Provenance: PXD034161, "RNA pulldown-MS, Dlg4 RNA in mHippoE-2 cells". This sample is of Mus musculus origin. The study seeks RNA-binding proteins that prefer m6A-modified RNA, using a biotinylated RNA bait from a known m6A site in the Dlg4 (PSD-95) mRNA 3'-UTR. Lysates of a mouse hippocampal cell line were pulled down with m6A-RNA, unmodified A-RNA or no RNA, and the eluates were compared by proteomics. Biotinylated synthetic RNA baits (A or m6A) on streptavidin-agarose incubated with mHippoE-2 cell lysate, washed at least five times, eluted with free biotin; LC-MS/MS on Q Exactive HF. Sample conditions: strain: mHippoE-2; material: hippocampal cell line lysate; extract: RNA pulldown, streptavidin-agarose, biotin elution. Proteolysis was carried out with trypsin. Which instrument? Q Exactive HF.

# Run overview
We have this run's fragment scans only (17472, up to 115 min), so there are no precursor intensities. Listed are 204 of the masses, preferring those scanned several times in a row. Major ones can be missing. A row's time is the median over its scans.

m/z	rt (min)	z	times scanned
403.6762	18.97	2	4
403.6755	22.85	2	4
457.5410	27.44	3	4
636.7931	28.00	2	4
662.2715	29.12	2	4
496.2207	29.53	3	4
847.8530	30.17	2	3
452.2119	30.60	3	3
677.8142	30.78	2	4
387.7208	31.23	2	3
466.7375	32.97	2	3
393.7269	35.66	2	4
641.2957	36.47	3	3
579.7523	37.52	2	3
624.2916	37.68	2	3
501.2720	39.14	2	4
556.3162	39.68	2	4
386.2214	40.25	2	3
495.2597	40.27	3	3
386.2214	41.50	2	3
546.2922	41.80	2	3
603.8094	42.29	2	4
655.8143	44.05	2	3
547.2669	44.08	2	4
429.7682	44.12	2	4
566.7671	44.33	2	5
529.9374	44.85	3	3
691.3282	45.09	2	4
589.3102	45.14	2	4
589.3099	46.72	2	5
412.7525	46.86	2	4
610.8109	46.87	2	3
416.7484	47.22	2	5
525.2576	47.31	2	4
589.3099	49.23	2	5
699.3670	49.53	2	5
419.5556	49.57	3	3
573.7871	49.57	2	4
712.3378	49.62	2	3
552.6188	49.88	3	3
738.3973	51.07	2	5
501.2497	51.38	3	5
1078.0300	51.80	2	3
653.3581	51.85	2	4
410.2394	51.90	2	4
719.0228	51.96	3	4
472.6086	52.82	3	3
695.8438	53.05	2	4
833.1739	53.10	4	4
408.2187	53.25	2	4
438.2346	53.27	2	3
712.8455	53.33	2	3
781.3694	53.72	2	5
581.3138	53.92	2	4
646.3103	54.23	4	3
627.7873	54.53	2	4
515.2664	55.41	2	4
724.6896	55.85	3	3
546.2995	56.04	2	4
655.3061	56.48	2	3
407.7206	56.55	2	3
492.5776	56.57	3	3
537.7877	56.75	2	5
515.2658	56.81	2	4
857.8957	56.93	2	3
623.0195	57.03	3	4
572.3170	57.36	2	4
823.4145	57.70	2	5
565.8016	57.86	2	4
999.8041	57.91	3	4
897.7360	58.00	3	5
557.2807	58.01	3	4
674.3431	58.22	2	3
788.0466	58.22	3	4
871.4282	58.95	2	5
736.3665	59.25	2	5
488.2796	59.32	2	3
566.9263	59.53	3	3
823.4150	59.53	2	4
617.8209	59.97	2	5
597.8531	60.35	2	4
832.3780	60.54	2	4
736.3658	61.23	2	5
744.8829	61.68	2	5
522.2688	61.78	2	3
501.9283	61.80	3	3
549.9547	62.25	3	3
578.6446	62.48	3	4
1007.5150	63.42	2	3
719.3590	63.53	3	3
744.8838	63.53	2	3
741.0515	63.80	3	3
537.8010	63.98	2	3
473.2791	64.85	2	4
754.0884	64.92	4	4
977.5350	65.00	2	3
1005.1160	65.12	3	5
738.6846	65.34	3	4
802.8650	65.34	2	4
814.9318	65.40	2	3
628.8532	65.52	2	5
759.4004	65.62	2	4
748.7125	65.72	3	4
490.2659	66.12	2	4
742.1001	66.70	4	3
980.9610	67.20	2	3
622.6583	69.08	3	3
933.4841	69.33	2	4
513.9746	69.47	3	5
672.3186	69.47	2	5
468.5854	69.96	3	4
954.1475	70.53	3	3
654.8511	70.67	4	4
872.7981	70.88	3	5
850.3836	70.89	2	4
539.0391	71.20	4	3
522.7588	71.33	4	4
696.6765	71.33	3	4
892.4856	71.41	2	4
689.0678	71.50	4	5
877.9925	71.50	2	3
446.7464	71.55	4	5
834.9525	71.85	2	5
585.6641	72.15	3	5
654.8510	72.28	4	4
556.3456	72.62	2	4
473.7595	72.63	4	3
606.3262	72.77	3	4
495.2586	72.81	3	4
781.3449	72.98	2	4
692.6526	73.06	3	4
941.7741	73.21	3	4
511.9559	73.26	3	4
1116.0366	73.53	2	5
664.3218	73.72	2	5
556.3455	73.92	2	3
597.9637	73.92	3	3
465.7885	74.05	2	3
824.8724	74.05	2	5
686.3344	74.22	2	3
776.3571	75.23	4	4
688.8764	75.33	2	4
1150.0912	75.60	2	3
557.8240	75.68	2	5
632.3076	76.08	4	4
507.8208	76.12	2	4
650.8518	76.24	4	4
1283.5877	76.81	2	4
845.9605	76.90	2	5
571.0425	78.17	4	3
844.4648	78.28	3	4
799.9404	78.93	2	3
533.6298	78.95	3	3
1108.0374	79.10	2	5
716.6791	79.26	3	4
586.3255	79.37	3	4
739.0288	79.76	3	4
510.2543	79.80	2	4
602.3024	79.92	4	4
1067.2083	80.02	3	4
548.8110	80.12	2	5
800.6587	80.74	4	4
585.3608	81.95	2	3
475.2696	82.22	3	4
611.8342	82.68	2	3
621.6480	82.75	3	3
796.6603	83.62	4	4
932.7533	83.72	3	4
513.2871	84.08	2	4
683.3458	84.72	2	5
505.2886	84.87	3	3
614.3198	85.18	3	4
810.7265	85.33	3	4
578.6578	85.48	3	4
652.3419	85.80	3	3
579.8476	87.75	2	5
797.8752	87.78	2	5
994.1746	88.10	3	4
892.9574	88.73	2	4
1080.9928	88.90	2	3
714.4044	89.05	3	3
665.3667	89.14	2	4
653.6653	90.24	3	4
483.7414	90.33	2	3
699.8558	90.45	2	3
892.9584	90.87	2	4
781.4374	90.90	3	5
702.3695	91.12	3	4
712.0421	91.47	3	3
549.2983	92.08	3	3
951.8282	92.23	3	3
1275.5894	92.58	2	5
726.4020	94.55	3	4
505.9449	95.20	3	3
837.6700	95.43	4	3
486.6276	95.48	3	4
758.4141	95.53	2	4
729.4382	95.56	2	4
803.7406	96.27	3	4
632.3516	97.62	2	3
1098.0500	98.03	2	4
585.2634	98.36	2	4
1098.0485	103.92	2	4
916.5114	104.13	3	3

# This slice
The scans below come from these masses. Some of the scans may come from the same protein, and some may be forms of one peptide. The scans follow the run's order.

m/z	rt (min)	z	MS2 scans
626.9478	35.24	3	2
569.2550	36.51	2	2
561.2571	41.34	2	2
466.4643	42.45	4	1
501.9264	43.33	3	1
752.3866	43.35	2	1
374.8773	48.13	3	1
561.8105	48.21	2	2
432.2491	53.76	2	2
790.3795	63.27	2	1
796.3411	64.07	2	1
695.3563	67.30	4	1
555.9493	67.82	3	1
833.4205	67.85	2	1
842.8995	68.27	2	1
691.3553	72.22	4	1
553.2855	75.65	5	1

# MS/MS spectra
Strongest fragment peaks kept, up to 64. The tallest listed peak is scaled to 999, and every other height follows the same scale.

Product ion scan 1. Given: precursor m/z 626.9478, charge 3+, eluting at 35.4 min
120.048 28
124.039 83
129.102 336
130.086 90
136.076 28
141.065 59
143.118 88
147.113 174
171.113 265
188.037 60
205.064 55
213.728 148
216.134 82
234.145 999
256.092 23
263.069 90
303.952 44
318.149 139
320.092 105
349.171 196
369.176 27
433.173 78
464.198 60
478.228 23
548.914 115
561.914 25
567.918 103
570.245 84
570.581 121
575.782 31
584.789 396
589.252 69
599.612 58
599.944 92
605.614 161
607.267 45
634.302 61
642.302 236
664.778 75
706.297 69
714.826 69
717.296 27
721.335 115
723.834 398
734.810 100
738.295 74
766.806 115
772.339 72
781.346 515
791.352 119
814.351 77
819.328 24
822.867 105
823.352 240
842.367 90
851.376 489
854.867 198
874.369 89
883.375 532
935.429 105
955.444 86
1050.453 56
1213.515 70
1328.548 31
Proposed peptide: LGM[Oxidation]DYDGRPHSGLDDSK
Assignment confidence: 99%
Alternative assignments: n/a
Source protein: 3'-5' exoribonuclease 1 (Eri1, Q7TMF2)
Fragment ions:
120.048 28 unknown
124.039 83 unknown
129.102 336 y1-H2O
130.086 90 y1-NH3
136.076 28 Imm-Y
141.065 59 unknown
143.118 88 a2
147.113 174 y1
171.113 265 b2
188.037 60 unknown
205.064 55 internal GM[Oxidation]
213.728 148 unknown
216.134 82 y2-H2O
234.145 999 y2
256.092 23 unknown
263.069 90 internal M[Oxidation]D
303.952 44 unknown
318.149 139 b3
320.092 105 internal GM[Oxidation]D
349.171 196 y3
369.176 27 b4-CH4SO
433.173 78 b4
464.198 60 y4
478.228 23 y9^2
548.914 115 unknown
561.914 25 unknown
567.918 103 unknown
570.245 84 y15^3
570.581 121 y15^3 M+1
575.782 31 y11-H2O^2
584.789 396 y11^2
589.252 69 y16^3
599.612 58 unknown
599.944 92 unknown
605.614 161 precursor-CH4SO^3
607.267 45 unknown
634.302 61 y6
642.302 236 y12^2
664.778 75 unknown
706.297 69 unknown
714.826 69 y13-H2O^2
717.296 27 unknown
721.335 115 y7
723.834 398 y13^2
734.810 100 unknown
738.295 74 unknown
766.806 115 unknown
772.339 72 y14-H2O^2
781.346 515 y14^2
791.352 119 unknown
814.351 77 b15-H2O^2
819.328 24 unknown
822.867 105 y15-CH4SO^2
823.352 240 b15^2
842.367 90 unknown
851.376 489 y16-CH4SO^2
854.867 198 y15^2
874.369 89 y16-H2O^2
883.375 532 y16^2
935.429 105 unknown
955.444 86 y9
1050.453 56 unknown
1213.515 70 unknown
1328.548 31 unknown

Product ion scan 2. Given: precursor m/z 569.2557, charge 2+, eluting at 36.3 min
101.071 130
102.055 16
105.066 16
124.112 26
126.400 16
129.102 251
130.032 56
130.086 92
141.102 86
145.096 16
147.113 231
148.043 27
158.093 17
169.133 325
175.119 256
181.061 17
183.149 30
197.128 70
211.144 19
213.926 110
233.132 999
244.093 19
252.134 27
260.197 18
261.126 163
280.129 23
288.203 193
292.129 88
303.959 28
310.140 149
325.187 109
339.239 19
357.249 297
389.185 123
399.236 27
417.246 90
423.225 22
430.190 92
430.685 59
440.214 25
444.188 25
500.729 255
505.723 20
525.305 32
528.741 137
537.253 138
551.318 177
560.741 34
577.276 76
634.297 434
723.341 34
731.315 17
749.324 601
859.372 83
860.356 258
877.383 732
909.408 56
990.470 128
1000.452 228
Proposed peptide: M[Oxidation]LQDGC[Carbamidomethyl]ELR
Assignment confidence: 99%
Alternative assignments: n/a
Source protein: 3'-5' exoribonuclease 1 (Eri1, Q7TMF2)
Fragment ions:
101.071 130 Imm-Q
102.055 16 Imm-E
105.066 16 unknown
124.112 26 unknown
126.400 16 unknown
129.102 251 unknown
130.032 56 unknown
130.086 92 unknown
141.102 86 unknown
145.096 16 unknown
147.113 231 unknown
148.043 27 unknown
158.093 17 y1-NH3
169.133 325 unknown
175.119 256 y1
181.061 17 unknown
183.149 30 unknown
197.128 70 b2-CH4SO
211.144 19 unknown
213.926 110 unknown
233.132 999 a2
244.093 19 internal QD
252.134 27 unknown
260.197 18 unknown
261.126 163 b2
280.129 23 unknown
288.203 193 y2
292.129 88 unknown
303.959 28 unknown
310.140 149 unknown
325.187 109 b3-CH4SO
339.239 19 unknown
357.249 297 unknown
389.185 123 b3
399.236 27 y3-H2O
417.246 90 y3
423.225 22 unknown
430.190 92 y7-H2O^2
430.685 59 y7-NH3^2
440.214 25 b4-CH4SO
444.188 25 unknown
500.729 255 unknown
505.723 20 unknown
525.305 32 unknown
528.741 137 unknown
537.253 138 precursor-CH4SO^2
551.318 177 unknown
560.741 34 precursor-NH3^2
577.276 76 y4
634.297 434 y5
723.341 34 unknown
731.315 17 y6-H2O
749.324 601 y6
859.372 83 y7-H2O
860.356 258 y7-NH3
877.383 732 y7
909.408 56 unknown
990.470 128 y8
1000.452 228 unknown

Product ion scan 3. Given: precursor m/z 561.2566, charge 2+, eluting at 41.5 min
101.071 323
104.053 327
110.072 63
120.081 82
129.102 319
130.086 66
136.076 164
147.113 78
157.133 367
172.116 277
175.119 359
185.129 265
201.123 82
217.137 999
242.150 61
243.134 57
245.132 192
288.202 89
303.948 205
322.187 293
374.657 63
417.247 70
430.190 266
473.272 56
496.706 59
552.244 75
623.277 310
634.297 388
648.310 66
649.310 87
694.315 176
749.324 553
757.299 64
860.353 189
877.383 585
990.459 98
Against scan 2, this peptide measures about 16.00 Da lighter. The peaks in common include that scan's y1, y2, y3, y5, y6, y7 and y8. Shifted by that mass: scan 2's b2 to 245.13.
Proposed peptide: MLQDGC[Carbamidomethyl]ELR
Assignment confidence: 99%
Alternative assignments: n/a
Source protein: 3'-5' exoribonuclease 1 (Eri1, Q7TMF2)
Fragment ions:
101.071 323 Imm-Q
104.053 327 Imm-M
110.072 63 unknown
120.081 82 unknown
129.102 319 unknown
130.086 66 unknown
136.076 164 unknown
147.113 78 unknown
157.133 367 unknown
172.116 277 unknown
175.119 359 y1
185.129 265 unknown
201.123 82 unknown
217.137 999 a2
242.150 61 internal LQ
243.134 57 internal EL
245.132 192 b2
288.202 89 y2
303.948 205 unknown
322.187 293 unknown
374.657 63 unknown
417.247 70 y3
430.190 266 y7-H2O^2
473.272 56 unknown
496.706 59 unknown
552.244 75 unknown
623.277 310 unknown
634.297 388 y5
648.310 66 unknown
649.310 87 unknown
694.315 176 unknown
749.324 553 y6
757.299 64 unknown
860.353 189 y7-NH3
877.383 585 y7
990.459 98 y8

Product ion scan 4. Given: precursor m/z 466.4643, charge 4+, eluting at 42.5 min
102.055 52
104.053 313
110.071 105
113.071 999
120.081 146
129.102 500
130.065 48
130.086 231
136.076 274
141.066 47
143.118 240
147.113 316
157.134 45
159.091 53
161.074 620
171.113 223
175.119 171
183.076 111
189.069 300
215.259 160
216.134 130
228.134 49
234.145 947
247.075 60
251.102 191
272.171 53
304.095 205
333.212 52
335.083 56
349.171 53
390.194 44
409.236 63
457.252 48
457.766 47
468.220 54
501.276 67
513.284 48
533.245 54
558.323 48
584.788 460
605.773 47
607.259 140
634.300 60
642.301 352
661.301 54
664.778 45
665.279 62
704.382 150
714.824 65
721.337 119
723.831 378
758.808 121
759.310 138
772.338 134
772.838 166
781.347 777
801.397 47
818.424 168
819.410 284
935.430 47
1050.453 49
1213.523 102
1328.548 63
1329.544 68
Compared with scan 1, the neutral mass is about 15.99 Da lighter. Shared peaks include scan 1's y2, y3, y6, y7, y11^2, y12^2, y13^2 and y14^2.
Proposed peptide: LGMDYDGRPHSGLDDSK
Assignment confidence: 99%
Alternative assignments: n/a
Source protein: 3'-5' exoribonuclease 1 (Eri1, Q7TMF2)
Fragment ions:
102.055 52 unknown
104.053 313 Imm-M
110.071 105 Imm-H
113.071 999 unknown
120.081 146 unknown
129.102 500 y1-H2O
130.065 48 unknown
130.086 231 y1-NH3
136.076 274 Imm-Y
141.066 47 unknown
143.118 240 a2
147.113 316 y1
157.134 45 unknown
159.091 53 unknown
161.074 620 internal GM-CO
171.113 223 b2
175.119 171 unknown
183.076 111 unknown
189.069 300 internal GM
215.259 160 unknown
216.134 130 y2-H2O
228.134 49 unknown
234.145 947 y2
247.075 60 internal MD
251.102 191 unknown
272.171 53 unknown
304.095 205 internal GMD
333.212 52 unknown
335.083 56 unknown
349.171 53 y3
390.194 44 y11^3
409.236 63 unknown
457.252 48 unknown
457.766 47 unknown
468.220 54 unknown
501.276 67 unknown
513.284 48 unknown
533.245 54 unknown
558.323 48 unknown
584.788 460 y11^2
605.773 47 unknown
607.259 140 unknown
634.300 60 y6
642.301 352 y12^2
661.301 54 unknown
664.778 45 unknown
665.279 62 unknown
704.382 150 unknown
714.824 65 y13-H2O^2
721.337 119 y7
723.831 378 y13^2
758.808 121 unknown
759.310 138 unknown
772.338 134 y14-H2O^2
772.838 166 y14-NH3^2
781.347 777 y14^2
801.397 47 unknown
818.424 168 unknown
819.410 284 unknown
935.430 47 unknown
1050.453 49 unknown
1213.523 102 unknown
1328.548 63 unknown
1329.544 68 unknown

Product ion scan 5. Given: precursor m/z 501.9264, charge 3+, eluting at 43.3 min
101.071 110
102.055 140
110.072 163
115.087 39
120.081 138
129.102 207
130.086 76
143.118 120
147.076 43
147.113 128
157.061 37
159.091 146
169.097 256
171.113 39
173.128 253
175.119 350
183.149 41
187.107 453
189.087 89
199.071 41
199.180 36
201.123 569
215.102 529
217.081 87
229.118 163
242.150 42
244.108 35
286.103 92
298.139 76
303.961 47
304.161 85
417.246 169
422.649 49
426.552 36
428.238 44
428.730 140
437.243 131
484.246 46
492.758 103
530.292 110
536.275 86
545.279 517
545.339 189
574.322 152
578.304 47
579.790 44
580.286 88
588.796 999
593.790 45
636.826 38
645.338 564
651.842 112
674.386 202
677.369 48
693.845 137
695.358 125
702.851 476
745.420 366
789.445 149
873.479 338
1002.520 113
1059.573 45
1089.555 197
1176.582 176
Proposed peptide: VDLSSEQAEKLER
Assignment confidence: 99%
Alternative assignments: n/a
Source protein: Protein FAM98B (Fam98b, Q80VD1)
Fragment ions:
101.071 110 Imm-Q
102.055 140 Imm-E
110.072 163 unknown
115.087 39 unknown
120.081 138 unknown
129.102 207 unknown
130.086 76 unknown
143.118 120 unknown
147.076 43 unknown
147.113 128 unknown
157.061 37 unknown
159.091 146 unknown
169.097 256 unknown
171.113 39 unknown
173.128 253 internal LS-CO
175.119 350 y1
183.149 41 unknown
187.107 453 a2
189.087 89 internal SE-CO
199.071 41 internal SE-H2O
199.180 36 unknown
201.123 569 internal LS
215.102 529 b2
217.081 87 internal SE
229.118 163 internal DL
242.150 42 unknown
244.108 35 unknown
286.103 92 unknown
298.139 76 unknown
303.961 47 unknown
304.161 85 y2
417.246 169 y3
422.649 49 unknown
426.552 36 unknown
428.238 44 y7-H2O^2
428.730 140 y7-NH3^2
437.243 131 y7^2
484.246 46 unknown
492.758 103 y8-H2O^2
530.292 110 unknown
536.275 86 y9-H2O^2
545.279 517 y9^2
545.339 189 y4
574.322 152 unknown
578.304 47 unknown
579.790 44 y10-H2O^2
580.286 88 y10-NH3^2
588.796 999 y10^2
593.790 45 unknown
636.826 38 y11-NH3^2
645.338 564 y11^2
651.842 112 unknown
674.386 202 y5
677.369 48 unknown
693.845 137 y12-H2O^2
695.358 125 unknown
702.851 476 y12^2
745.420 366 y6
789.445 149 unknown
873.479 338 y7
1002.520 113 y8
1059.573 45 unknown
1089.555 197 y9
1176.582 176 y10

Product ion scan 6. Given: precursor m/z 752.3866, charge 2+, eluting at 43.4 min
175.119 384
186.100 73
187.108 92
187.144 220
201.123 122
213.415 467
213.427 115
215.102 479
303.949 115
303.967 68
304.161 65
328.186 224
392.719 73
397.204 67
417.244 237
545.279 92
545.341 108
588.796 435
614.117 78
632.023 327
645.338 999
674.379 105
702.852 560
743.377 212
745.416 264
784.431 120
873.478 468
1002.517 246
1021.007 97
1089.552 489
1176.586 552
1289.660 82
Same neutral mass as scan 5, at another charge and at about the same time. The peaks in common include that scan's y7, y8, y9, y9^2, y10, y10^2, y11^2 and y12^2.
Proposed peptide: VDLSSEQAEKLER
Assignment confidence: 99%
Alternative assignments: n/a
Source protein: Protein FAM98B (Fam98b, Q80VD1)
Fragment ions:
175.119 384 y1
186.100 73 unknown
187.108 92 a2
187.144 220 unknown
201.123 122 internal LS
213.415 467 unknown
213.427 115 unknown
215.102 479 b2
303.949 115 unknown
303.967 68 unknown
304.161 65 y2
328.186 224 b3
392.719 73 unknown
397.204 67 b4-H2O
417.244 237 y3
545.279 92 y9^2
545.341 108 y4
588.796 435 y10^2
614.117 78 unknown
632.023 327 unknown
645.338 999 y11^2
674.379 105 y5
702.852 560 y12^2
743.377 212 precursor-H2O^2
745.416 264 y6
784.431 120 unknown
873.478 468 y7
1002.517 246 y8
1021.007 97 unknown
1089.552 489 y9
1176.586 552 y10
1289.660 82 y11

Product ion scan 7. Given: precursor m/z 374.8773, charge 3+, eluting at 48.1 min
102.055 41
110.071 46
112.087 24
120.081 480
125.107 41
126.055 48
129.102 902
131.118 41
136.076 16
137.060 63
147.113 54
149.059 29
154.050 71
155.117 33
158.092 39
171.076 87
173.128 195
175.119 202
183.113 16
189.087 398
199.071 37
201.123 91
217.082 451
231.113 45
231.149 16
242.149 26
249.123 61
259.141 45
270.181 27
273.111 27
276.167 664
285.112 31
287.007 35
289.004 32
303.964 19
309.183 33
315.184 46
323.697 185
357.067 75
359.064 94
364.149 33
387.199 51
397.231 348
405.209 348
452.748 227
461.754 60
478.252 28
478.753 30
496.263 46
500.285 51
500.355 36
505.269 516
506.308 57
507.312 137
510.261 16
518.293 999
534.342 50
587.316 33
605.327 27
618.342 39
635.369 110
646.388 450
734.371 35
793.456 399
Proposed peptide: LSEFKLETR
Assignment confidence: 99%
Alternative assignments: n/a
Source protein: 3'-5' exoribonuclease 1 (Eri1, Q7TMF2)
Fragment ions:
102.055 41 Imm-E
110.071 46 unknown
112.087 24 Imm-R-NH3
120.081 480 Imm-F
125.107 41 unknown
126.055 48 unknown
129.102 902 unknown
131.118 41 unknown
136.076 16 unknown
137.060 63 unknown
147.113 54 unknown
149.059 29 unknown
154.050 71 unknown
155.117 33 unknown
158.092 39 y1-NH3
171.076 87 unknown
173.128 195 a2
175.119 202 y1
183.113 16 b2-H2O
189.087 398 internal SE-CO
199.071 37 internal SE-H2O
201.123 91 b2
217.082 451 internal SE
231.113 45 unknown
231.149 16 unknown
242.149 26 unknown
249.123 61 unknown
259.141 45 y2-NH3
270.181 27 unknown
273.111 27 unknown
276.167 664 y2
285.112 31 unknown
287.007 35 unknown
289.004 32 unknown
303.964 19 unknown
309.183 33 unknown
315.184 46 y5-NH3^2
323.697 185 y5^2
357.067 75 unknown
359.064 94 unknown
364.149 33 internal SEF
387.199 51 y3-H2O
397.231 348 y6^2
405.209 348 y3
452.748 227 y7-H2O^2
461.754 60 y7^2
478.252 28 unknown
478.753 30 unknown
496.263 46 y8-H2O^2
500.285 51 y4-H2O
500.355 36 unknown
505.269 516 y8^2
506.308 57 unknown
507.312 137 unknown
510.261 16 unknown
518.293 999 y4
534.342 50 unknown
587.316 33 b5-H2O
605.327 27 b5
618.342 39 unknown
635.369 110 unknown
646.388 450 y5
734.371 35 unknown
793.456 399 y6

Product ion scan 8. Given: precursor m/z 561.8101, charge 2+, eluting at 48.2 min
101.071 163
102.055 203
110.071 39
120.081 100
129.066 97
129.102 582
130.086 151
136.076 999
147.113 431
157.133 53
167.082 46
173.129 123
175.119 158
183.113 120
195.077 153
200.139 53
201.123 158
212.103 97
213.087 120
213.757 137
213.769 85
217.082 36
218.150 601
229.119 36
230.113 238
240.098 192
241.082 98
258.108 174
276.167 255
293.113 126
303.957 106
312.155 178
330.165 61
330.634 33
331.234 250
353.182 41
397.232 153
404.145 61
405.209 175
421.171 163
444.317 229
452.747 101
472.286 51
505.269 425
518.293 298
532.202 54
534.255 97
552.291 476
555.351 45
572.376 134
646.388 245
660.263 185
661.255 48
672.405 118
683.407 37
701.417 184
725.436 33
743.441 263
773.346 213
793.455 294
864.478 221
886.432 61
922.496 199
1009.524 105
Same neutral mass as scan 7, at another charge and at about the same time. The peaks in common include that scan's y1, y2, y3, y4, y5, y6, y6^2 and y8^2.
Proposed peptide: LSEFKLETR
Assignment confidence: 99%
Alternative assignments: n/a
Source protein: 3'-5' exoribonuclease 1 (Eri1, Q7TMF2)
Fragment ions:
101.071 163 unknown
102.055 203 Imm-E
110.071 39 unknown
120.081 100 Imm-F
129.066 97 unknown
129.102 582 unknown
130.086 151 unknown
136.076 999 unknown
147.113 431 unknown
157.133 53 unknown
167.082 46 unknown
173.129 123 a2
175.119 158 y1
183.113 120 b2-H2O
195.077 153 unknown
200.139 53 unknown
201.123 158 b2
212.103 97 unknown
213.087 120 unknown
213.757 137 unknown
213.769 85 unknown
217.082 36 unknown
218.150 601 unknown
229.119 36 unknown
230.113 238 unknown
240.098 192 unknown
241.082 98 unknown
258.108 174 unknown
276.167 255 y2
293.113 126 unknown
303.957 106 unknown
312.155 178 b3-H2O
330.165 61 b3
330.634 33 unknown
331.234 250 unknown
353.182 41 unknown
397.232 153 y6^2
404.145 61 unknown
405.209 175 y3
421.171 163 unknown
444.317 229 unknown
452.747 101 y7-H2O^2
472.286 51 unknown
505.269 425 y8^2
518.293 298 y4
532.202 54 unknown
534.255 97 unknown
552.291 476 unknown
555.351 45 unknown
572.376 134 unknown
646.388 245 y5
660.263 185 unknown
661.255 48 unknown
672.405 118 unknown
683.407 37 unknown
701.417 184 unknown
725.436 33 unknown
743.441 263 unknown
773.346 213 unknown
793.455 294 y6
864.478 221 unknown
886.432 61 unknown
922.496 199 y7
1009.524 105 y8
Further peaks fit a co-eluting peptide: QEYEQLIAK/2 at m/z 561.30, with y1 147.11, y2 218.15, b2 258.11, y3 331.23, b3 421.17, y4 444.32, y5 572.38, y6 701.42, y7 864.48

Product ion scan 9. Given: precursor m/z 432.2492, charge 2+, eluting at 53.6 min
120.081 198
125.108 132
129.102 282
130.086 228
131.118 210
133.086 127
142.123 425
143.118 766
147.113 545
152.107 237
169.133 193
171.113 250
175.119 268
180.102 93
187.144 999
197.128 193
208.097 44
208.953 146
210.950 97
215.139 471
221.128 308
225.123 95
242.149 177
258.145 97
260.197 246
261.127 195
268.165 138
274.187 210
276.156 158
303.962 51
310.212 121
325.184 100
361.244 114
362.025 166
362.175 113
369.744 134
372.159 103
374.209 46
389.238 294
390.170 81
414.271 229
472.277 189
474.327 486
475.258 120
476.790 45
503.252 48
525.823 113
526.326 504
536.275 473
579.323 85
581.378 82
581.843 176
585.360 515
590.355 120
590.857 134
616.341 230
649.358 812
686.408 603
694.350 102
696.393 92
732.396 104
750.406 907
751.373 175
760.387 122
Proposed peptide: LTIM[Oxidation]LEK
Assignment confidence: 99%
Alternative assignments: n/a
Source protein: 3'-5' exoribonuclease 1 (Eri1, Q7TMF2)
Fragment ions:
120.081 198 unknown
125.108 132 unknown
129.102 282 y1-H2O
130.086 228 y1-NH3
131.118 210 unknown
133.086 127 unknown
142.123 425 unknown
143.118 766 unknown
147.113 545 y1
152.107 237 unknown
169.133 193 unknown
171.113 250 unknown
175.119 268 unknown
180.102 93 unknown
187.144 999 a2
197.128 193 b2-H2O
208.097 44 unknown
208.953 146 unknown
210.950 97 unknown
215.139 471 b2
221.128 308 unknown
225.123 95 unknown
242.149 177 unknown
258.145 97 y2-H2O
260.197 246 unknown
261.127 195 unknown
268.165 138 unknown
274.187 210 unknown
276.156 158 y2
303.962 51 unknown
310.212 121 b3-H2O
325.184 100 y5^2
361.244 114 unknown
362.025 166 unknown
362.175 113 internal TIM[Oxidation]
369.744 134 unknown
372.159 103 internal M[Oxidation]LE-H2O
374.209 46 internal IM[Oxidation]L
389.238 294 y3
390.170 81 internal M[Oxidation]LE
414.271 229 unknown
472.277 189 y4-CH4SO
474.327 486 unknown
475.258 120 b4
476.790 45 unknown
503.252 48 internal IM[Oxidation]LE
525.823 113 unknown
526.326 504 unknown
536.275 473 y4
579.323 85 unknown
581.378 82 unknown
581.843 176 unknown
585.360 515 y5-CH4SO
590.355 120 unknown
590.857 134 unknown
616.341 230 unknown
649.358 812 y5
686.408 603 y6-CH4SO
694.350 102 unknown
696.393 92 unknown
732.396 104 y6-H2O
750.406 907 y6
751.373 175 unknown
760.387 122 unknown

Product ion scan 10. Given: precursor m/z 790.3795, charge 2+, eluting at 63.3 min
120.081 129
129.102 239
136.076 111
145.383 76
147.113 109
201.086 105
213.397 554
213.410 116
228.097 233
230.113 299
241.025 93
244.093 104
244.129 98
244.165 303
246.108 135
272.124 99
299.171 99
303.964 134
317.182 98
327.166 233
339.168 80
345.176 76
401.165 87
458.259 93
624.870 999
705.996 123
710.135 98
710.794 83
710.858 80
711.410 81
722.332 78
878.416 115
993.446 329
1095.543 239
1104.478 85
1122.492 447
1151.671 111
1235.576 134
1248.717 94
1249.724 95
Proposed peptide: TGSVLEN[Deamidated]GVSDFEPK
Assignment confidence: 99%
Alternative assignments: n/a
Source protein: Spermatogenesis-associated serine-rich protein 2 (Spats2, Q8K1N4)
Fragment ions:
120.081 129 Imm-F
129.102 239 y1-H2O
136.076 111 unknown
145.383 76 unknown
147.113 109 y1
201.086 105 unknown
213.397 554 unknown
213.410 116 unknown
228.097 233 b3-H2O
230.113 299 unknown
241.025 93 unknown
244.093 104 unknown
244.129 98 internal GSV
244.165 303 y2
246.108 135 b3
272.124 99 internal N[Deamidated]GV
299.171 99 unknown
303.964 134 unknown
317.182 98 a4
327.166 233 b4-H2O
339.168 80 unknown
345.176 76 b4
401.165 87 internal EN[Deamidated]GV
458.259 93 b5
624.870 999 unknown
705.996 123 unknown
710.135 98 unknown
710.794 83 unknown
710.858 80 unknown
711.410 81 unknown
722.332 78 y6
878.416 115 y8
993.446 329 y9
1095.543 239 unknown
1104.478 85 y10-H2O
1122.492 447 y10
1151.671 111 unknown
1235.576 134 y11
1248.717 94 unknown
1249.724 95 unknown

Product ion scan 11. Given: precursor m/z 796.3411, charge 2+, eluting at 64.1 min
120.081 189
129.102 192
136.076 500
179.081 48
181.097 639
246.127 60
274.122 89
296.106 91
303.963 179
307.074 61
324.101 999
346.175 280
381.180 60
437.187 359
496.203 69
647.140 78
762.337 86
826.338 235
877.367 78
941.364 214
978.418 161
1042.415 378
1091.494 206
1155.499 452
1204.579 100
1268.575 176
Proposed peptide: YC[Carbamidomethyl]ILTDGSWDM[Oxidation]SK
Assignment confidence: 99%
Alternative assignments: n/a
Source protein: 3'-5' exoribonuclease 1 (Eri1, Q7TMF2)
Fragment ions:
120.081 189 unknown
129.102 192 y1-H2O
136.076 500 Imm-Y
179.081 48 unknown
181.097 639 unknown
246.127 60 internal C[Carbamidomethyl]I-CO
274.122 89 internal C[Carbamidomethyl]I
296.106 91 a2
303.963 179 unknown
307.074 61 unknown
324.101 999 b2
346.175 280 unknown
381.180 60 y3
437.187 359 b3
496.203 69 y4
647.140 78 unknown
762.337 86 y7-CH4SO
826.338 235 y7
877.367 78 y8-CH4SO
941.364 214 y8
978.418 161 y9-CH4SO
1042.415 378 y9
1091.494 206 y10-CH4SO
1155.499 452 y10
1204.579 100 y11-CH4SO
1268.575 176 y11

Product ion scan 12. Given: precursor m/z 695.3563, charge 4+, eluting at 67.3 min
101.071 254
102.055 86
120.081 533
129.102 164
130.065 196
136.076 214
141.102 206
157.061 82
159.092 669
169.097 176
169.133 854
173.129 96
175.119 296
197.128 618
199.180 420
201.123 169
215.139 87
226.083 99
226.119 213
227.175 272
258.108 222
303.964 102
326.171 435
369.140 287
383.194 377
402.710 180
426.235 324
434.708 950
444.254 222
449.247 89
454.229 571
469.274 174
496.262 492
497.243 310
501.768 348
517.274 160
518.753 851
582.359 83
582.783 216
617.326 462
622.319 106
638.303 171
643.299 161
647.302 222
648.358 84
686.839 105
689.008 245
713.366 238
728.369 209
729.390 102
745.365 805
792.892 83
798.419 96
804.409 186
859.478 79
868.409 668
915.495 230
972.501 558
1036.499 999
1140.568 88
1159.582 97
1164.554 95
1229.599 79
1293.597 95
Proposed peptide: ILGGQLM[Oxidation]SVSSSLPVEGAPAPQM[Oxidation]PHSR
Assignment confidence: 99%
Alternative assignments: n/a
Source protein: 3'-5' exoribonuclease 1 (Eri1, Q7TMF2)
Fragment ions:
101.071 254 Imm-Q
102.055 86 Imm-E
120.081 533 unknown
129.102 164 unknown
130.065 196 unknown
136.076 214 unknown
141.102 206 internal AP-CO
157.061 82 unknown
159.092 669 unknown
169.097 176 internal AP
169.133 854 internal PV-CO
173.129 96 internal SL-CO
175.119 296 y1
197.128 618 internal PV
199.180 420 a2
201.123 169 internal SL
215.139 87 unknown
226.083 99 unknown
226.119 213 internal PQ
227.175 272 b2
258.108 222 internal EGA
303.964 102 unknown
326.171 435 internal PVE
369.140 287 unknown
383.194 377 internal PVEG
402.710 180 y7-CH4SO^2
426.235 324 unknown
434.708 950 y7^2
444.254 222 unknown
449.247 89 unknown
454.229 571 internal PVEGA
469.274 174 b5
496.262 492 y4
497.243 310 y14^3
501.768 348 unknown
517.274 160 unknown
518.753 851 y9^2
582.359 83 b6
582.783 216 y11^2
617.326 462 unknown
622.319 106 unknown
638.303 171 y12-H2O^2
643.299 161 y5
647.302 222 y12^2
648.358 84 unknown
686.839 105 unknown
689.008 245 unknown
713.366 238 y14-CH4SO^2
728.369 209 unknown
729.390 102 b7
745.365 805 y14^2
792.892 83 unknown
798.419 96 b8-H2O
804.409 186 y7-CH4SO
859.478 79 unknown
868.409 668 y7
915.495 230 b9
972.501 558 y9-CH4SO
1036.499 999 y9
1140.568 88 unknown
1159.582 97 unknown
1164.554 95 y11
1229.599 79 y12-CH4SO
1293.597 95 y12

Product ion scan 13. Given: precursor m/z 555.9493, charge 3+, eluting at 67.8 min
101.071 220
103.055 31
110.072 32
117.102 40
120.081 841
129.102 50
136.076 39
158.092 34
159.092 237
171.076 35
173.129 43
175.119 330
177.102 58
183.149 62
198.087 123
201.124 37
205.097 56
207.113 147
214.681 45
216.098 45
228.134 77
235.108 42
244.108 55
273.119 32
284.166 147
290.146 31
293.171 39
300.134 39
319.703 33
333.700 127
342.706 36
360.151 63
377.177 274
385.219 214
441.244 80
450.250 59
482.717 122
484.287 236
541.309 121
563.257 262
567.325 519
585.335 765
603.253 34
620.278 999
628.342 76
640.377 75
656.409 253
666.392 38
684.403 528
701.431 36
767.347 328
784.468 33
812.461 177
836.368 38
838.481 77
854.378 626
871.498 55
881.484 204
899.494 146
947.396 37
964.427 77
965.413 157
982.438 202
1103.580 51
Proposed peptide: RLDVTVQSFGWSDR
Assignment confidence: 99%
Alternative assignments: n/a
Source protein: Protein FAM98B (Fam98b, Q80VD1) (or a close relative)
Fragment ions:
101.071 220 Imm-Q
103.055 31 unknown
110.072 32 unknown
117.102 40 unknown
120.081 841 Imm-F
129.102 50 unknown
136.076 39 unknown
158.092 34 y1-NH3
159.092 237 Imm-W
171.076 35 unknown
173.129 43 internal VT-CO
175.119 330 y1
177.102 58 internal FG-CO
183.149 62 unknown
198.087 123 internal QS-H2O
201.124 37 internal VT
205.097 56 internal FG
207.113 147 internal SF-CO
214.681 45 unknown
216.098 45 internal QS
228.134 77 internal VQ
235.108 42 internal SF
244.108 55 internal GW
273.119 32 y2-NH3
284.166 147 b5-H2O^2
290.146 31 y2
293.171 39 b5^2
300.134 39 unknown
319.703 33 unknown
333.700 127 b6-H2O^2
342.706 36 b6^2
360.151 63 y3-NH3
377.177 274 y3
385.219 214 b3
441.244 80 b8-H2O^2
450.250 59 b8^2
482.717 122 y8-H2O^2
484.287 236 b4
541.309 121 unknown
563.257 262 y4
567.325 519 b5-H2O
585.335 765 b5
603.253 34 y5-NH3
620.278 999 y5
628.342 76 unknown
640.377 75 unknown
656.409 253 a6
666.392 38 b6-H2O
684.403 528 b6
701.431 36 unknown
767.347 328 y6
784.468 33 a7
812.461 177 b7
836.368 38 y7-H2O
838.481 77 unknown
854.378 626 y7
871.498 55 a8
881.484 204 b8-H2O
899.494 146 b8
947.396 37 unknown
964.427 77 y8-H2O
965.413 157 y8-NH3
982.438 202 y8
1103.580 51 b10

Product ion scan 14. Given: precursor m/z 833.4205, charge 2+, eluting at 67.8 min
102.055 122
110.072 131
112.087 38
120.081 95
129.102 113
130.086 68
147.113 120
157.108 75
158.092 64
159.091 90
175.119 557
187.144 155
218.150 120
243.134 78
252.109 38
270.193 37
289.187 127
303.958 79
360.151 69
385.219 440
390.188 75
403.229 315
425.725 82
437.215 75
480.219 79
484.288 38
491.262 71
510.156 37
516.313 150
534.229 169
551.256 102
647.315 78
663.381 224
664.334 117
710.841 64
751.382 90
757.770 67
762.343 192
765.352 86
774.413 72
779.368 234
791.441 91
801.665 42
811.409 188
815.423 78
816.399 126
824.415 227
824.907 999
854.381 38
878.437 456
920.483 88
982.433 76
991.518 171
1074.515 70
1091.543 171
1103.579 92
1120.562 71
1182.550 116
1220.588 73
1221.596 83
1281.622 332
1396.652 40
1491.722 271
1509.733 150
Same neutral mass as scan 13, in a different charge state and at about the same time. Shared peaks include that scan's b3, b4, b10, y1, y7 and y8.
Proposed peptide: RLDVTVQSFGWSDR
Assignment confidence: 99%
Alternative assignments: n/a
Source protein: Protein FAM98B (Fam98b, Q80VD1) (or a close relative)
Fragment ions:
102.055 122 unknown
110.072 131 unknown
112.087 38 Imm-R-NH3
120.081 95 Imm-F
129.102 113 unknown
130.086 68 unknown
147.113 120 unknown
157.108 75 y1-H2O
158.092 64 y1-NH3
159.091 90 Imm-W
175.119 557 y1
187.144 155 unknown
218.150 120 unknown
243.134 78 unknown
252.109 38 unknown
270.193 37 b2
289.187 127 unknown
303.958 79 unknown
360.151 69 y3-NH3
385.219 440 b3
390.188 75 unknown
403.229 315 unknown
425.725 82 unknown
437.215 75 unknown
480.219 79 unknown
484.288 38 b4
491.262 71 unknown
510.156 37 unknown
516.313 150 unknown
534.229 169 unknown
551.256 102 unknown
647.315 78 unknown
663.381 224 unknown
664.334 117 unknown
710.841 64 unknown
751.382 90 unknown
757.770 67 unknown
762.343 192 unknown
765.352 86 unknown
774.413 72 unknown
779.368 234 unknown
791.441 91 unknown
801.665 42 unknown
811.409 188 unknown
815.423 78 unknown
816.399 126 unknown
824.415 227 precursor-H2O^2
824.907 999 precursor-NH3^2
854.381 38 y7
878.437 456 unknown
920.483 88 unknown
982.433 76 y8
991.518 171 unknown
1074.515 70 unknown
1091.543 171 unknown
1103.579 92 b10
1120.562 71 unknown
1182.550 116 y10
1220.588 73 unknown
1221.596 83 unknown
1281.622 332 y11
1396.652 40 y12
1491.722 271 b13
1509.733 150 y13

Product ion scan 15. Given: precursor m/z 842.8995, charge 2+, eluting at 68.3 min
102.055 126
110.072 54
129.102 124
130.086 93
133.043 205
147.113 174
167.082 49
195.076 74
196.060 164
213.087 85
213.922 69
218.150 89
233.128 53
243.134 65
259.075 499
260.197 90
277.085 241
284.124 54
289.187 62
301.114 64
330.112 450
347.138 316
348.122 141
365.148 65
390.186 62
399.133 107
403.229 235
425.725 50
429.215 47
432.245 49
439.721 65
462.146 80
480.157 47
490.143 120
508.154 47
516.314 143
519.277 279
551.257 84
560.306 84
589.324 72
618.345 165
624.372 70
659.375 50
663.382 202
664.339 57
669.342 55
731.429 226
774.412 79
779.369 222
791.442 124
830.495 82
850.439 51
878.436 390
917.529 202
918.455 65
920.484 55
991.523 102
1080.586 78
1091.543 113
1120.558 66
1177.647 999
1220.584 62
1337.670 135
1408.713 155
Proposed peptide: EM[Oxidation]AC[Carbamidomethyl]PYSVLVSGDIK
Assignment confidence: 99%
Alternative assignments: n/a
Source protein: Protein FAM98B (Fam98b, Q80VD1)
Fragment ions:
102.055 126 a1
110.072 54 unknown
129.102 124 y1-H2O
130.086 93 y1-NH3
133.043 205 Imm-C(cam)
147.113 174 y1
167.082 49 unknown
195.076 74 unknown
196.060 164 unknown
213.087 85 b2-CH4SO
213.922 69 unknown
218.150 89 unknown
233.128 53 unknown
243.134 65 unknown
259.075 499 b2-H2O
260.197 90 y2
277.085 241 b2
284.124 54 b3-CH4SO
289.187 62 unknown
301.114 64 unknown
330.112 450 b3-H2O
347.138 316 unknown
348.122 141 b3
365.148 65 unknown
390.186 62 unknown
399.133 107 unknown
403.229 235 unknown
425.725 50 unknown
429.215 47 unknown
432.245 49 y4
439.721 65 unknown
462.146 80 unknown
480.157 47 a4
490.143 120 b4-H2O
508.154 47 b4
516.314 143 unknown
519.277 279 y5
551.257 84 unknown
560.306 84 internal PYSVL
589.324 72 y11^2
618.345 165 y6
624.372 70 unknown
659.375 50 internal PYSVLV
663.382 202 unknown
664.339 57 unknown
669.342 55 y12^2
731.429 226 y7
774.412 79 unknown
779.369 222 unknown
791.442 124 unknown
830.495 82 y8
850.439 51 unknown
878.436 390 unknown
917.529 202 y9
918.455 65 unknown
920.484 55 unknown
991.523 102 unknown
1080.586 78 y10
1091.543 113 unknown
1120.558 66 unknown
1177.647 999 y11
1220.584 62 unknown
1337.670 135 y12
1408.713 155 y13

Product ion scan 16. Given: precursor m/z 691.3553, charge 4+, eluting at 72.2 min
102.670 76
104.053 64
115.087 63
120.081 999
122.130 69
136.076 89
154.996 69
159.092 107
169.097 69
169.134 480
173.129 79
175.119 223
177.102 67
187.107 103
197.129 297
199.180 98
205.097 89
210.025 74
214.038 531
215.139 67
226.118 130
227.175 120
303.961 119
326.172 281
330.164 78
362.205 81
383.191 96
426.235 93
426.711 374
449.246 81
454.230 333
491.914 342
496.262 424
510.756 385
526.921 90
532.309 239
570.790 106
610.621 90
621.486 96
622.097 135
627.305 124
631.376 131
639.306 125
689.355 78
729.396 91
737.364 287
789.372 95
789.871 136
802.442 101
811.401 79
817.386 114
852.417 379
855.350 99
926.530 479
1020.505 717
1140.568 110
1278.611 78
Relative to scan 12, the neutral mass is about 16.00 Da lighter. The peaks in common include that scan's b2, b7, y1 and y4. Moved by the same mass, divided by the ion's charge: scan 12's y5 to 627.31, y7 to 852.42, y7^2 to 426.71, y9 to 1020.51, y9^2 to 510.76.
Proposed peptide: ILGGQLM[Oxidation]SVSSSLPVEGAPAPQMPHSR
Assignment confidence: 90%
Alternative assignments: n/a
Source protein: 3'-5' exoribonuclease 1 (Eri1, Q7TMF2)
Fragment ions:
102.670 76 unknown
104.053 64 Imm-M
115.087 63 unknown
120.081 999 unknown
122.130 69 unknown
136.076 89 unknown
154.996 69 unknown
159.092 107 unknown
169.097 69 unknown
169.134 480 unknown
173.129 79 unknown
175.119 223 y1
177.102 67 unknown
187.107 103 unknown
197.129 297 unknown
199.180 98 a2
205.097 89 unknown
210.025 74 unknown
214.038 531 unknown
215.139 67 unknown
226.118 130 internal GAP
227.175 120 b2
303.961 119 unknown
326.172 281 internal PVE
330.164 78 unknown
362.205 81 unknown
383.191 96 internal PVEG
426.235 93 unknown
426.711 374 y7^2
449.246 81 unknown
454.230 333 internal PVEGA
491.914 342 y14^3
496.262 424 y4
510.756 385 y9^2
526.921 90 unknown
532.309 239 unknown
570.790 106 unknown
610.621 90 unknown
621.486 96 unknown
622.097 135 unknown
627.305 124 y5
631.376 131 unknown
639.306 125 y12^2
689.355 78 unknown
729.396 91 b7
737.364 287 y14^2
789.372 95 unknown
789.871 136 unknown
802.442 101 unknown
811.401 79 unknown
817.386 114 unknown
852.417 379 y7
855.350 99 unknown
926.530 479 unknown
1020.505 717 y9
1140.568 110 unknown
1278.611 78 unknown

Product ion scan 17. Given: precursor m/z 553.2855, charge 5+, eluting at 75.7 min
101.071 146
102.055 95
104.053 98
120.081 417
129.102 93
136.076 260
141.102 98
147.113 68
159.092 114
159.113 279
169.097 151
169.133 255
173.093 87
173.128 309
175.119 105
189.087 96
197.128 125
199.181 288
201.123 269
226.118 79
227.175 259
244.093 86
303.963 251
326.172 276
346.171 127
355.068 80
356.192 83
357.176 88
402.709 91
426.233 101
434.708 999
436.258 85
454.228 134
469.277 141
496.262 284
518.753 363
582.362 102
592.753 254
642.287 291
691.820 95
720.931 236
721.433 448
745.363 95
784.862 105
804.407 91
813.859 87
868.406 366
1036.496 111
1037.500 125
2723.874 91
Same neutral mass as scan 16, at another charge, but 3 min later. A modification may sit on another residue here, which would move the fragments between the two sites. Shared peaks include scan 16's b2, y1 and y4.
Proposed peptide: ILGGQLMSVSSSLPVEGAPAPQM[Oxidation]PHSR
Assignment confidence: 90%
Alternative assignments: n/a
Source protein: 3'-5' exoribonuclease 1 (Eri1, Q7TMF2)
Fragment ions:
101.071 146 Imm-Q
102.055 95 Imm-E
104.053 98 Imm-M
120.081 417 unknown
129.102 93 unknown
136.076 260 unknown
141.102 98 unknown
147.113 68 unknown
159.092 114 unknown
159.113 279 unknown
169.097 151 unknown
169.133 255 unknown
173.093 87 unknown
173.128 309 unknown
175.119 105 y1
189.087 96 unknown
197.128 125 unknown
199.181 288 a2
201.123 269 unknown
226.118 79 internal GAP
227.175 259 b2
244.093 86 unknown
303.963 251 unknown
326.172 276 internal PVE
346.171 127 y9^3
355.068 80 unknown
356.192 83 internal LGGQ
357.176 88 internal VEGA
402.709 91 y7-CH4SO^2
426.233 101 unknown
434.708 999 y7^2
436.258 85 unknown
454.228 134 internal PVEGA
469.277 141 b5
496.262 284 y4
518.753 363 y9^2
582.362 102 b6
592.753 254 unknown
642.287 291 unknown
691.820 95 unknown
720.931 236 unknown
721.433 448 unknown
745.363 95 y14^2
784.862 105 unknown
804.407 91 y7-CH4SO
813.859 87 unknown
868.406 366 y7
1036.496 111 y9
1037.500 125 y9 M+1
2723.874 91 unknown

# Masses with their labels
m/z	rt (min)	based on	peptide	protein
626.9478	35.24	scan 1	LGM[Oxidation]DYDGRPHSGLDDSK	Eri1
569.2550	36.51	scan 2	M[Oxidation]LQDGC[Carbamidomethyl]ELR	Eri1
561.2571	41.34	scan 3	MLQDGC[Carbamidomethyl]ELR	Eri1
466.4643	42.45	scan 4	LGMDYDGRPHSGLDDSK	Eri1
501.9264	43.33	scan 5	VDLSSEQAEKLER	Fam98b
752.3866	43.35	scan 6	VDLSSEQAEKLER	Fam98b
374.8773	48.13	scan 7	LSEFKLETR	Eri1
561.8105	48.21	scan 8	LSEFKLETR	Eri1
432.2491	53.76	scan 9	LTIM[Oxidation]LEK	Eri1
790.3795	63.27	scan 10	TGSVLEN[Deamidated]GVSDFEPK	Spats2
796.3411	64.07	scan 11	YC[Carbamidomethyl]ILTDGSWDM[Oxidation]SK	Eri1
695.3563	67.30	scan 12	ILGGQLM[Oxidation]SVSSSLPVEGAPAPQM[Oxidation]PHSR	Eri1
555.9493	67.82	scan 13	RLDVTVQSFGWSDR	Fam98b (or a close relative)
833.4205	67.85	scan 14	RLDVTVQSFGWSDR	Fam98b (or a close relative)
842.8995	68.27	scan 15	EM[Oxidation]AC[Carbamidomethyl]PYSVLVSGDIK	Fam98b
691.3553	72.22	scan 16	ILGGQLM[Oxidation]SVSSSLPVEGAPAPQMPHSR	Eri1
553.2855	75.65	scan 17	ILGGQLMSVSSSLPVEGAPAPQM[Oxidation]PHSR	Eri1

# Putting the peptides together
- Scans 1, 2, 3, 4, 7, 8, 9, 11, 12, 16 and 17: 6 peptides of 3'-5' exoribonuclease 1 (Eri1, Q7TMF2). These scans cover residues 84-92, 221-233, 273-296, 305-313 and 318-344 of its 345 residues.
- Scans 5, 6, 13, 14 and 15: 3 peptides of Protein FAM98B (Fam98b, Q80VD1). These scans cover residues 90-104, 197-209 and 228-241 of its 429 residues. 1 of the peptides could also come from a close relative.